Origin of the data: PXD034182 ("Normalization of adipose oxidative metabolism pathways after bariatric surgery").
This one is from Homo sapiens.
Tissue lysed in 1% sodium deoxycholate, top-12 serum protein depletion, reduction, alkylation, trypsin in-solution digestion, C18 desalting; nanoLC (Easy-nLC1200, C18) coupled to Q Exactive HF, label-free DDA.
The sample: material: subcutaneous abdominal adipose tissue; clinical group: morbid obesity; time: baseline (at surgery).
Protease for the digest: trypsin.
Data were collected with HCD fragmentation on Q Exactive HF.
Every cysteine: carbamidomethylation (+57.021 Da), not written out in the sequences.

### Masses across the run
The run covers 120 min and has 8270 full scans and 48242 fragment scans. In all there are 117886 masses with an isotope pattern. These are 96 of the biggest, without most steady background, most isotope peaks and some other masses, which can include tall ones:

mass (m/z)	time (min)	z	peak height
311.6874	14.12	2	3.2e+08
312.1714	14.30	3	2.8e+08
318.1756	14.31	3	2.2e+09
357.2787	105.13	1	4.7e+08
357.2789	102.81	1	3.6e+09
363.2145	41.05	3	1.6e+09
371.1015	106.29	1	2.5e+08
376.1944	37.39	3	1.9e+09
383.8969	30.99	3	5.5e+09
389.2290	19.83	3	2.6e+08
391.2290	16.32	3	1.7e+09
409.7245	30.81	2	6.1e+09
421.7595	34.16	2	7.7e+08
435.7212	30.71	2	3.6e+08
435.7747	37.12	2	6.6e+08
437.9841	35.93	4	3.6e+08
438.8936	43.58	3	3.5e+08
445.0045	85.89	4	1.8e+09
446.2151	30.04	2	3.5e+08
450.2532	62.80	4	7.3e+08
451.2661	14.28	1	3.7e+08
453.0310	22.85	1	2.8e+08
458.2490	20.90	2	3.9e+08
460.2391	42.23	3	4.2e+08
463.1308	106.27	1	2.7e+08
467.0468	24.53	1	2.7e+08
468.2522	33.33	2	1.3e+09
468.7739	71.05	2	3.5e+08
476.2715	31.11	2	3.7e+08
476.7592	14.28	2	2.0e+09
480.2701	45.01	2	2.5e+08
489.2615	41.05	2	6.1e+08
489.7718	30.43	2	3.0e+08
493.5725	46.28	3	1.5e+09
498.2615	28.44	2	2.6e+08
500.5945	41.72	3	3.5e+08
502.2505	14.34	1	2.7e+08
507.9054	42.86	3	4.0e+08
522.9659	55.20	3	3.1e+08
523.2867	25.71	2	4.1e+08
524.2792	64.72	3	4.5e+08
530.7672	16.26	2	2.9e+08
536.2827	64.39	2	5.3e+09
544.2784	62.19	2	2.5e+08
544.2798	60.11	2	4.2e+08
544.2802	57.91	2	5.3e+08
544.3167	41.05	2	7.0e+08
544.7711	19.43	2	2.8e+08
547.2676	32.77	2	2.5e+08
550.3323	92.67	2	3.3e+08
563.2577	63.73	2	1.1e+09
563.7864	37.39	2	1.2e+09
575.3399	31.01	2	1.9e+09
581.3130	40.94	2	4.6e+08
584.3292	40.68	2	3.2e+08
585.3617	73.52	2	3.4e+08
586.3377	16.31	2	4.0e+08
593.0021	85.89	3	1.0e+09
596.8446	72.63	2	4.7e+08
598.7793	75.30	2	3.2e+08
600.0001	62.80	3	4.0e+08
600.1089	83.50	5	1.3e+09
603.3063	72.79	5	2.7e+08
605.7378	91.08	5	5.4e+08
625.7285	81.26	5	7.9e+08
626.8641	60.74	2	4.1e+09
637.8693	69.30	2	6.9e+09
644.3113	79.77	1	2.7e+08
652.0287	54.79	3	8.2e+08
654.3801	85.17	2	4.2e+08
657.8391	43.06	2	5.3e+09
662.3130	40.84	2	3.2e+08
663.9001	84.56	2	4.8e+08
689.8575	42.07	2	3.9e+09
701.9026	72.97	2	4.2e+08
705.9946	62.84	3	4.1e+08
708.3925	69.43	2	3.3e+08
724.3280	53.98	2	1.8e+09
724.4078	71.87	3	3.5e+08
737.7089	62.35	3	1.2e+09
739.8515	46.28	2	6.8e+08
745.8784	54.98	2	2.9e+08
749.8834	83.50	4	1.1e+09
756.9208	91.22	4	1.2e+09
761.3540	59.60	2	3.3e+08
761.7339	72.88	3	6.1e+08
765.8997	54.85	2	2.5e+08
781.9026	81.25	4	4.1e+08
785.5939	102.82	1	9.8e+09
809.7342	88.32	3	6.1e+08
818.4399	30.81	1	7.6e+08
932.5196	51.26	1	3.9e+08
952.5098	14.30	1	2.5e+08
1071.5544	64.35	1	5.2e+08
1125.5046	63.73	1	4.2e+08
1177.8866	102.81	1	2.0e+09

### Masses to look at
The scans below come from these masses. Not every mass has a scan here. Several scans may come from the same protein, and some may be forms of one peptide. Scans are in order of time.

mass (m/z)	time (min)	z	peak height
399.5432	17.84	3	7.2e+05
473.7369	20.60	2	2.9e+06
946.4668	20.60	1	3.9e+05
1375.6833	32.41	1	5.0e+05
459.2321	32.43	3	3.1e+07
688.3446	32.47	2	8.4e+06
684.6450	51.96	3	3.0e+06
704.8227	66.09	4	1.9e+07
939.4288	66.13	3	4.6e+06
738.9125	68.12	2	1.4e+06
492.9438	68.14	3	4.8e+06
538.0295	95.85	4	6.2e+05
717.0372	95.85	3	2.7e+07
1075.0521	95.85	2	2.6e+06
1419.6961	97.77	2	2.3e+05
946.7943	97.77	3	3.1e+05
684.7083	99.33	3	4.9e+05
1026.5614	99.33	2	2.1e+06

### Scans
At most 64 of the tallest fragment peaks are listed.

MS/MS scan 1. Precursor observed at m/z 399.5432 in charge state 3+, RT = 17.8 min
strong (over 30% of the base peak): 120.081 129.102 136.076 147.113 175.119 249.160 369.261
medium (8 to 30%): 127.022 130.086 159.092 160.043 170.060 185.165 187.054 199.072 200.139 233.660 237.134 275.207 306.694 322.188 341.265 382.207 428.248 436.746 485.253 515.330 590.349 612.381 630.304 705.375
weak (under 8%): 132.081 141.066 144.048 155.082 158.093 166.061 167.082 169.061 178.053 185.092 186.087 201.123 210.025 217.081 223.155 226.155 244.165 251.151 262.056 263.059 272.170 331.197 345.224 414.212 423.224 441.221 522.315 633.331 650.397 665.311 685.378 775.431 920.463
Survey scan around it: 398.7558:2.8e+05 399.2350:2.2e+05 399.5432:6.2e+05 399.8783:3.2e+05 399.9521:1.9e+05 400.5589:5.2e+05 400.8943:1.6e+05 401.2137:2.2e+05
Assignment: YLGGTDDTVKK
ID confidence: 99%
From: Liver carboxylesterase 1 (CES1, P23141)
Interpreted peaks:
136.076 → immonium Y
129.102 → y1-H2O
249.160 → a2
147.113 → y1
130.086 → y1-NH3
705.375 → y6
275.207 → y2
590.349 → y5
423.224 → y8-H2O++
920.463 → y9

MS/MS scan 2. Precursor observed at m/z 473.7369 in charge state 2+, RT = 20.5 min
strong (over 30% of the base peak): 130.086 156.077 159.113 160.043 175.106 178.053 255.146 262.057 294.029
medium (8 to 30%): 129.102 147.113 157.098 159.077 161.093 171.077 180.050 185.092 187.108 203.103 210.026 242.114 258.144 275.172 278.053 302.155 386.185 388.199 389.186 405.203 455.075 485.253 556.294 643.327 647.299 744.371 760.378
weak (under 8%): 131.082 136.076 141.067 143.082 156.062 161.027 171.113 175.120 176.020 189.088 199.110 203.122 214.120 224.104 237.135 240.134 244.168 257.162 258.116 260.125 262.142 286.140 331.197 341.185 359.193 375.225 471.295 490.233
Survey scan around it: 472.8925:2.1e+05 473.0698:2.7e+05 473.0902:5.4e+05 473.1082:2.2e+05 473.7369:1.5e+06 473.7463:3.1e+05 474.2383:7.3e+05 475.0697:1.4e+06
Assignment: TTTSAVMVH
ID confidence: 99%
From: Liver carboxylesterase 1 (CES1, P23141)
Interpreted peaks:
156.077 → y1
175.106 → a2
255.146 → y2
185.092 → b2-H2O
258.144 → SAV internal
386.185 → y3
203.103 → b2
744.371 → y7
643.327 → y6
556.294 → y5
485.253 → y4
389.186 → SAVM internal
242.114 → TSA-H2O internal
302.155 → AVM internal
359.193 → TSAV internal
286.140 → b3-H2O
240.134 → SAV-H2O internal
237.135 → y2-H2O
260.125 → TSA internal

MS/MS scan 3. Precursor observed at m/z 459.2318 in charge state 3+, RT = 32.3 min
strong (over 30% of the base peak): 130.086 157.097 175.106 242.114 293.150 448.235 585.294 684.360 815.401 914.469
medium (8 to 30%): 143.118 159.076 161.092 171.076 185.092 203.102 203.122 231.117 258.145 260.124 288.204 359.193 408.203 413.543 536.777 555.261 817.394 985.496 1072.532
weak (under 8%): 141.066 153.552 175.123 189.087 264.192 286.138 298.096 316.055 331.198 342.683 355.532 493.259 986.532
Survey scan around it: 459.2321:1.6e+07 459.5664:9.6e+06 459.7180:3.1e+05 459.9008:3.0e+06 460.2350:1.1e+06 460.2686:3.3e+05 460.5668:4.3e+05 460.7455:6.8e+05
Relative to scan 2, this peptide measures about 429.21 Da heavier. Shared peaks include that scan's b2. Shifted by that mass: scan 2's y1 to 585.294 (y4 here), y2 to 684.360 (y5 here), y3 to 815.401 (y6 here), y4 to 914.469 (y7 here), y5 to 985.496 (y8 here).
Assignment: TTTSAVMVHCLR
ID confidence: 99%
From: Liver carboxylesterase 1 (CES1, P23141)
Interpreted peaks:
815.401 → y6
585.294 → y4
684.360 → y5
448.235 → y3
175.106 → a2
242.114 → TSA-H2O internal
293.150 → y4++
914.469 → y7
408.203 → y6++
203.102 → b2
985.496 → y8
260.124 → TSA internal
171.076 → TS-H2O internal
185.092 → b2-H2O
258.145 → SAV internal
203.122 → VM-CO internal
159.076 → SA internal
288.204 → y2
1072.532 → y9
161.092 → TS-CO internal
231.117 → VM internal
359.193 → TSAV internal
536.777 → y9++
493.259 → y8++
298.096 → HC internal
141.066 → SA-H2O internal
342.683 → y5++
189.087 → TS internal
286.138 → b3-H2O

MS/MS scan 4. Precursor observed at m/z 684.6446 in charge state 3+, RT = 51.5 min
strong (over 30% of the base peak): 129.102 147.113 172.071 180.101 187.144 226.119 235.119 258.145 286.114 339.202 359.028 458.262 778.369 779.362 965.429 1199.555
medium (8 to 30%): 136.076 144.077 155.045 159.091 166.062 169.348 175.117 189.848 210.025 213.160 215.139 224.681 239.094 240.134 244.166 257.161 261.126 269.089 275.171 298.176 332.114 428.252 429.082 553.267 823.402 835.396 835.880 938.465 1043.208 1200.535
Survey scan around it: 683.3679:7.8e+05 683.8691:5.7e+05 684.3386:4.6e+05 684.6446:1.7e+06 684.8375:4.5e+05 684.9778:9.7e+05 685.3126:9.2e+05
Assignment: NGNPNGEGLPHWPEYN(+0.98)QK
ID confidence: 98%
From: Liver carboxylesterase 1 (CES1, P23141)
Interpreted peaks:
779.362 → y6
172.071 → b2
258.145 → y2-NH3
778.369 → y13++
129.102 → y1-H2O
965.429 → y7
147.113 → y1
286.114 → b3
1199.555 → y9
155.045 → b2-NH3
257.161 → y2-H2O
269.089 → b3-NH3
835.396 → y14++
275.171 → y2
159.091 → immonium W
144.077 → a2
136.076 → immonium Y
553.267 → y4

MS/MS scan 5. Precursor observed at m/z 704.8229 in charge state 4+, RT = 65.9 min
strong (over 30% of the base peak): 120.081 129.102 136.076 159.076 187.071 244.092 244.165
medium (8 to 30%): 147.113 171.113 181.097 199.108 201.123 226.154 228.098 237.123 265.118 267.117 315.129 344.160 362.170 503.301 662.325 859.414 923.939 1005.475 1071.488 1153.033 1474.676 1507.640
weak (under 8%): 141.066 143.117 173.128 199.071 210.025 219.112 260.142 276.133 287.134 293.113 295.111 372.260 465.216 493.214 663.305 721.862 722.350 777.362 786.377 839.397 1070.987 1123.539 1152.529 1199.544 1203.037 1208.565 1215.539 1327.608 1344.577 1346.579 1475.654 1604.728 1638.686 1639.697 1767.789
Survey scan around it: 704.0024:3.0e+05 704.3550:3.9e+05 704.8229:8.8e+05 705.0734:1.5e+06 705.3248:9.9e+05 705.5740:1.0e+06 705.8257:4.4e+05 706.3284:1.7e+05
Assignment: DAGAPTYMYEFQYRPSFSSDMKPK
ID confidence: 99%
From: Liver carboxylesterase 1 (CES1, P23141)
Interpreted peaks:
244.092 → b3
244.165 → y2
187.071 → b2
159.076 → a2
129.102 → y1-H2O
136.076 → immonium Y
120.081 → immonium F
171.113 → PT-CO internal
199.108 → PT internal
344.160 → PTY-H2O internal
315.129 → b4
226.154 → y2-H2O
181.097 → PT-H2O internal
1005.475 → y16++
362.170 → PTY internal
1071.488 → y17++ isotope
503.301 → y4
859.414 → y14++
147.113 → y1
267.117 → YM-CO internal
265.118 → TY internal
923.939 → y15++
237.123 → TY-CO internal
293.113 → YE internal
372.260 → y3
295.111 → YM internal
1070.987 → y17++
1203.037 → y19++
287.134 → a4
260.142 → MK internal
721.862 → y12++
1123.539 → y10
276.133 → FQ internal
493.214 → PTYM internal
1152.529 → y18++

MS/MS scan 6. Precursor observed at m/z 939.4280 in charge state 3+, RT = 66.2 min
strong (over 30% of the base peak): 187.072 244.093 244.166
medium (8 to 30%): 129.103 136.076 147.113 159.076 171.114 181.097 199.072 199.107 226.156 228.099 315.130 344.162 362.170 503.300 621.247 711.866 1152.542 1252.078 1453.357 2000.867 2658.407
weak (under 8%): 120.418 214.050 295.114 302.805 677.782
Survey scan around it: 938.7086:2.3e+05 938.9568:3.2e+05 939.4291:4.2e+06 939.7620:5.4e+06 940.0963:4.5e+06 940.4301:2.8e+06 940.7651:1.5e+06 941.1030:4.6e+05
Same neutral mass as scan 5, at another charge and at about the same time. Shared peaks include scan 5's b2, b3, b4, y1, y2, y4 and y18++.
Assignment: DAGAPTYMYEFQYRPSFSSDMKPK
ID confidence: 90%
From: Liver carboxylesterase 1 (CES1, P23141)
Interpreted peaks:
244.093 → b3
244.166 → y2
187.072 → b2
129.103 → y1-H2O
315.130 → b4
159.076 → a2
362.170 → PTY internal
136.076 → immonium Y
147.113 → y1
181.097 → PT-H2O internal
1152.542 → y18++
199.107 → PT internal
226.156 → y2-H2O
503.300 → y4
344.162 → PTY-H2O internal
171.114 → PT-CO internal
295.114 → YM internal

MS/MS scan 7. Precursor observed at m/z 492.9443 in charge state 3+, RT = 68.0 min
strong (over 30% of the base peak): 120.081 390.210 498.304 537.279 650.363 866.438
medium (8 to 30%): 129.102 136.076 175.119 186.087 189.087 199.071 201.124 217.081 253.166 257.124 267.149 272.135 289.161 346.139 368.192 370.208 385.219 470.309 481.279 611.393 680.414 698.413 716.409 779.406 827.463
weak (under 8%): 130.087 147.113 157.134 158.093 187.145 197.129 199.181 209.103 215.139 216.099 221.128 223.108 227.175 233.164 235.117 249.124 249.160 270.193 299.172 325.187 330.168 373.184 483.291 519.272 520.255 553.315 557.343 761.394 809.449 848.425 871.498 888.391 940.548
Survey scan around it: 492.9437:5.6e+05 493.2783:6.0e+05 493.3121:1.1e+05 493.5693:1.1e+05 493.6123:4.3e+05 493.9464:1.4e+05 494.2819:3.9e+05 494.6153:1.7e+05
Assignment: KAGQLLSELFTNR
ID confidence: 90%
Lower-ranked matches: KAGQLISELFTNR 5%
From: Liver carboxylesterase 1 (CES1, P23141) (or a close relative)
Interpreted peaks, taking the likeliest candidate:
120.081 → b3-H2O++
537.279 → y4
390.210 → y3
650.363 → y5
498.304 → b5
866.438 → y7
175.119 → y1
827.463 → b8
217.081 → SE internal
779.406 → y6
611.393 → b6
385.219 → b4
272.135 → y2-NH3
289.161 → y2
257.124 → AGQ internal
680.414 → b7-H2O
368.192 → b4-NH3
189.087 → SE-CO internal
186.087 → GQ internal
370.208 → AGQL internal
199.071 → SE-H2O internal
201.124 → LS internal
470.309 → a5
481.279 → b5-NH3
809.449 → b8-H2O
519.272 → y4-H2O
158.093 → y1-NH3
299.172 → GQL internal
373.184 → y3-NH3
216.099 → TN internal
848.425 → y7-H2O
199.181 → LL-CO internal
520.255 → y4-NH3
761.394 → y6-H2O
330.168 → LSE internal
249.124 → FT internal
227.175 → LL internal
940.548 → b9
221.128 → FT-CO internal

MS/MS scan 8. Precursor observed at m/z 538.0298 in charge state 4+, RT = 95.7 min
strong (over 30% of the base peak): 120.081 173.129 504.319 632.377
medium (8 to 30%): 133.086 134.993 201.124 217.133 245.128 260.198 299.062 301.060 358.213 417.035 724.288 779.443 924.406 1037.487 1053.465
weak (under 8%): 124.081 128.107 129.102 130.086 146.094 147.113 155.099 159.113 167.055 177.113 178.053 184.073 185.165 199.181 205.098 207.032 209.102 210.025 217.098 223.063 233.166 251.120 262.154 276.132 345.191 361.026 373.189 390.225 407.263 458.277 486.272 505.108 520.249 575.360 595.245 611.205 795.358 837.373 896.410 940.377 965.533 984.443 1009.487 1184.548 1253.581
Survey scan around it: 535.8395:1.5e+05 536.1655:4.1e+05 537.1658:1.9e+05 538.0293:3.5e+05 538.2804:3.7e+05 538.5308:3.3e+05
Assignment: TVIGDHGDELFSVFGAPFLK
ID confidence: 99%
From: Liver carboxylesterase 1 (CES1, P23141)
Interpreted peaks:
120.081 → immonium F
173.129 → a2
632.377 → y6
504.319 → y4
779.443 → y7
924.406 → b9
1037.487 → b10
245.128 → PF internal
201.124 → b2
260.198 → y2
217.133 → PF-CO internal
358.213 → PFL internal
1253.581 → b12-H2O
129.102 → y1-H2O
205.098 → FG internal
373.189 → FGAP internal
575.360 → y5
147.113 → y1
1009.487 → a10
390.225 → y7++
407.263 → y3
1184.548 → b11
130.086 → y1-NH3
965.533 → y9
896.410 → a9
795.358 → b8
276.132 → FGA internal

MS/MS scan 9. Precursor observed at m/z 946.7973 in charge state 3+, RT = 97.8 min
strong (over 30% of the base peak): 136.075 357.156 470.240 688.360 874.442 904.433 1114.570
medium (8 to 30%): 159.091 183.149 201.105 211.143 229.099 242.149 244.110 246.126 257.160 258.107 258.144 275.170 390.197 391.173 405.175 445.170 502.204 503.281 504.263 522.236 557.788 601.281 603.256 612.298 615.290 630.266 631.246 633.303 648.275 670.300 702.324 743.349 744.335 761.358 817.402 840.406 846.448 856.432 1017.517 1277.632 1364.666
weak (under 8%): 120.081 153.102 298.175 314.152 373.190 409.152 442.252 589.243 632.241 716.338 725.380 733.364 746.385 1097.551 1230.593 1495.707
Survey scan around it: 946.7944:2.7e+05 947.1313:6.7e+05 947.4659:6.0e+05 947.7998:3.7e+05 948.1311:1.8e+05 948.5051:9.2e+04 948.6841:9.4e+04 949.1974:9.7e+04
Assignment: QEFGWLIPMQLMSYPLSEGQLDQK
ID confidence: 99%
From: Liver carboxylesterase 1 (CES1, P23141)
Interpreted peaks:
357.156 → PMQ internal
1114.570 → y10
470.240 → IPMQ internal
874.442 → b7
136.075 → immonium Y
688.360 → y6
904.433 → y8
631.246 → b5-NH3
761.358 → b6
183.149 → IP-CO internal
275.170 → y2
744.335 → b6-NH3
229.099 → PM internal
159.091 → immonium W
258.144 → y2-NH3
390.197 → y3
557.788 → y10++
856.432 → b7-H2O
503.281 → y4
1364.666 → y12
391.173 → FGW internal
817.402 → y7
211.143 → IP internal
258.107 → b2
201.105 → PM-CO internal
601.281 → PMQLM internal
1277.632 → y11
743.349 → b6-H2O
257.160 → y2-H2O
612.298 → PLSEGQ internal
1017.517 → y9
242.149 → QL internal
846.448 → a7
445.170 → b4-NH3
648.275 → b5
405.175 → b3
630.266 → b5-H2O
373.190 → MQL internal
120.081 → immonium F
1495.707 → y13
298.175 → PLS internal
733.364 → a6
1097.551 → y10-NH3
1230.593 → b10

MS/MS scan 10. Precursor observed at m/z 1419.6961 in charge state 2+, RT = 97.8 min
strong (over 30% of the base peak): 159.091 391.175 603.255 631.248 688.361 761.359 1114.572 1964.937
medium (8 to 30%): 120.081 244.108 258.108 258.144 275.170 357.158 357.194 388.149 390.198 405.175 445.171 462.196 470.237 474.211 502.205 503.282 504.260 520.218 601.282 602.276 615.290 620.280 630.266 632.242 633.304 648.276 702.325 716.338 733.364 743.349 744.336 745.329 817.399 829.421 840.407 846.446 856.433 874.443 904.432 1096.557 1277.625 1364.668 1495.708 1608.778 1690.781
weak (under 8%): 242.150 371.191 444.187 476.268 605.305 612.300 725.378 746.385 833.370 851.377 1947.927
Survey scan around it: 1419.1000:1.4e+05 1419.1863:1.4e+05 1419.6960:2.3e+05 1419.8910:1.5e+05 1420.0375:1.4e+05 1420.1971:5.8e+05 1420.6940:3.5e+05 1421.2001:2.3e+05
The same neutral mass as scan 9, at another charge and at about the same time. Recurring here: that scan's y4, y6, y7, y8, y10, y11, y12 and y13.
Assignment: QEFGWLIPMQLMSYPLSEGQLDQK
ID confidence: 99%
From: Liver carboxylesterase 1 (CES1, P23141)
Interpreted peaks:
1114.572 → y10
631.248 → b5-NH3
1964.937 → y17
159.091 → immonium W
761.359 → b6
688.361 → y6
391.175 → FGW internal
744.336 → b6-NH3
904.432 → y8
244.108 → GW internal
445.171 → b4-NH3
1364.668 → y12
1277.625 → y11
874.443 → b7
504.260 → FGWL internal
258.108 → b2
357.158 → PMQ internal
743.349 → b6-H2O
648.276 → b5
856.433 → b7-H2O
1495.708 → y13
733.364 → a6
405.175 → b3
275.170 → y2
620.280 → a5
630.266 → b5-H2O
817.399 → y7
258.144 → y2-NH3
503.282 → y4
388.149 → b3-NH3
390.198 → y3
601.282 → PMQLM internal
1608.778 → y14
462.196 → b4
1096.557 → y10-H2O
520.218 → EFGW internal
846.446 → a7
120.081 → immonium F
242.150 → QL internal
612.300 → PLSEGQ internal
444.187 → b4-H2O
1947.927 → y17-NH3

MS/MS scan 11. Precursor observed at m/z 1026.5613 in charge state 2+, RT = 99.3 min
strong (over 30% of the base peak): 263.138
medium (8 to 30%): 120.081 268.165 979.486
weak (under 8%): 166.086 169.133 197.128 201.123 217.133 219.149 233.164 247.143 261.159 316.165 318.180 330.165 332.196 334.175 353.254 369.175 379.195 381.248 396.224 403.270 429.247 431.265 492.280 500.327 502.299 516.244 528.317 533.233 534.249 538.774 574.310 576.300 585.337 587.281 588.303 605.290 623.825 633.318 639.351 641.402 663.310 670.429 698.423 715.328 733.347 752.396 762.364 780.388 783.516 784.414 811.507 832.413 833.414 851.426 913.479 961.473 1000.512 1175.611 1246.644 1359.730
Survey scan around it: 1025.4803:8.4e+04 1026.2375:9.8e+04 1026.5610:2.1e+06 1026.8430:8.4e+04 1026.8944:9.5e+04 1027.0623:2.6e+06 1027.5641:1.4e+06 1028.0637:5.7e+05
Assignment: FVSLEGFAQPVAIFLGIPF
ID confidence: 99%
From: Liver carboxylesterase 1 (CES1, P23141)
Interpreted peaks:
263.138 → y2
120.081 → immonium F
979.486 → b9
268.165 → PVA internal
318.180 → FLG internal
1246.644 → b12
261.159 → IF internal
233.164 → IF-CO internal
381.248 → PVAI internal
528.317 → PVAIF internal
169.133 → PV-CO internal
219.149 → a2
247.143 → b2
851.426 → b8
641.402 → PVAIFL internal
961.473 → b9-H2O
576.300 → b5
780.388 → b7
197.128 → PV internal
1359.730 → b13
334.175 → b3
316.165 → b3-H2O
833.414 → b8-H2O
431.265 → VAIF internal
429.247 → b4-H2O
330.165 → SLE internal
332.196 → AIF internal
1175.611 → b11
633.318 → b6
396.224 → AQPV internal
201.123 → SL internal
166.086 → y1
752.396 → a7

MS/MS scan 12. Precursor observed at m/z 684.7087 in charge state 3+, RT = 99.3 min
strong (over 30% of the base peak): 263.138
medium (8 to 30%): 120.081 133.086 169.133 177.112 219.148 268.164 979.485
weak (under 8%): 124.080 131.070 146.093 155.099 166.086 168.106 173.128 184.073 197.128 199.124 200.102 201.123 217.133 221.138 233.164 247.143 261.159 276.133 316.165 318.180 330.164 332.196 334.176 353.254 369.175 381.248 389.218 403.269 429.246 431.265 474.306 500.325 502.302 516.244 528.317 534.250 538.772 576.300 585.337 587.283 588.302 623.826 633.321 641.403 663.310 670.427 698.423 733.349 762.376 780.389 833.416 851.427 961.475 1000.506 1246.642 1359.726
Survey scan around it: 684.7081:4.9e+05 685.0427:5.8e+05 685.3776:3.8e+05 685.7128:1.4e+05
Same neutral mass as scan 11, at another charge and at about the same time. The peaks in common include scan 11's b6, b7, b8, b9, b12, b13, y1 and y2.
Assignment: FVSLEGFAQPVAIFLGIPF
ID confidence: 99%
From: Liver carboxylesterase 1 (CES1, P23141)
Interpreted peaks:
263.138 → y2
120.081 → immonium F
219.148 → a2
979.485 → b9
268.164 → PVA internal
169.133 → PV-CO internal
261.159 → IF internal
233.164 → IF-CO internal
318.180 → FLG internal
247.143 → b2
197.128 → PV internal
381.248 → PVAI internal
1246.642 → b12
316.165 → b3-H2O
780.389 → b7
334.176 → b3
528.317 → PVAIF internal
200.102 → AQ internal
576.300 → b5
431.265 → VAIF internal
961.475 → b9-H2O
851.427 → b8
633.321 → b6
201.123 → SL internal
332.196 → AIF internal
429.246 → b4-H2O
173.128 → SL-CO internal
330.164 → SLE internal
762.376 → b7-H2O
833.416 → b8-H2O
166.086 → y1
641.403 → PVAIFL internal
276.133 → GFA internal
1359.726 → b13

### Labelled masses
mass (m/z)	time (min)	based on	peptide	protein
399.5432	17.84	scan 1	YLGGTDDTVKK	CES1
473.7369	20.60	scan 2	TTTSAVMVH	CES1
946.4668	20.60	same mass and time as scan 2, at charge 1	TTTSAVMVH	CES1
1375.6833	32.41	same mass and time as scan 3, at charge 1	TTTSAVMVHCLR	CES1
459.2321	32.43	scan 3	TTTSAVMVHCLR	CES1
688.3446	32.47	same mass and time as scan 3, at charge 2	TTTSAVMVHCLR	CES1
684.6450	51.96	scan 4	NGNPNGEGLPHWPEYN(+0.98)QK	CES1
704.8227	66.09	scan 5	DAGAPTYMYEFQYRPSFSSDMKPK	CES1
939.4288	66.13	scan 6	DAGAPTYMYEFQYRPSFSSDMKPK	CES1
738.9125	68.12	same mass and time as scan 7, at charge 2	KAGQLLSELFTNR	CES1 (or a close relative)
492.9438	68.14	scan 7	KAGQLLSELFTNR	CES1 (or a close relative)
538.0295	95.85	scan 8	TVIGDHGDELFSVFGAPFLK	CES1
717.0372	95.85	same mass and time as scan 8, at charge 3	TVIGDHGDELFSVFGAPFLK	CES1
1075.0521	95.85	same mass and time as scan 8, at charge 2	TVIGDHGDELFSVFGAPFLK	CES1
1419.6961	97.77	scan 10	QEFGWLIPMQLMSYPLSEGQLDQK	CES1
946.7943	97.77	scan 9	QEFGWLIPMQLMSYPLSEGQLDQK	CES1
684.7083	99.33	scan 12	FVSLEGFAQPVAIFLGIPF	CES1
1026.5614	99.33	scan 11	FVSLEGFAQPVAIFLGIPF	CES1

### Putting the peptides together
- Scans 1, 2, 3, 4, 5, 6, 7, 8, 9, 10, 11 and 12: 9 peptides of Liver carboxylesterase 1 (CES1, P23141). These scans cover residues 37-55, 92-104, 276-287, 353-376, 403-413, 439-482 and 506-523 of its 567 residues. 1 of the peptides could also come from a close relative.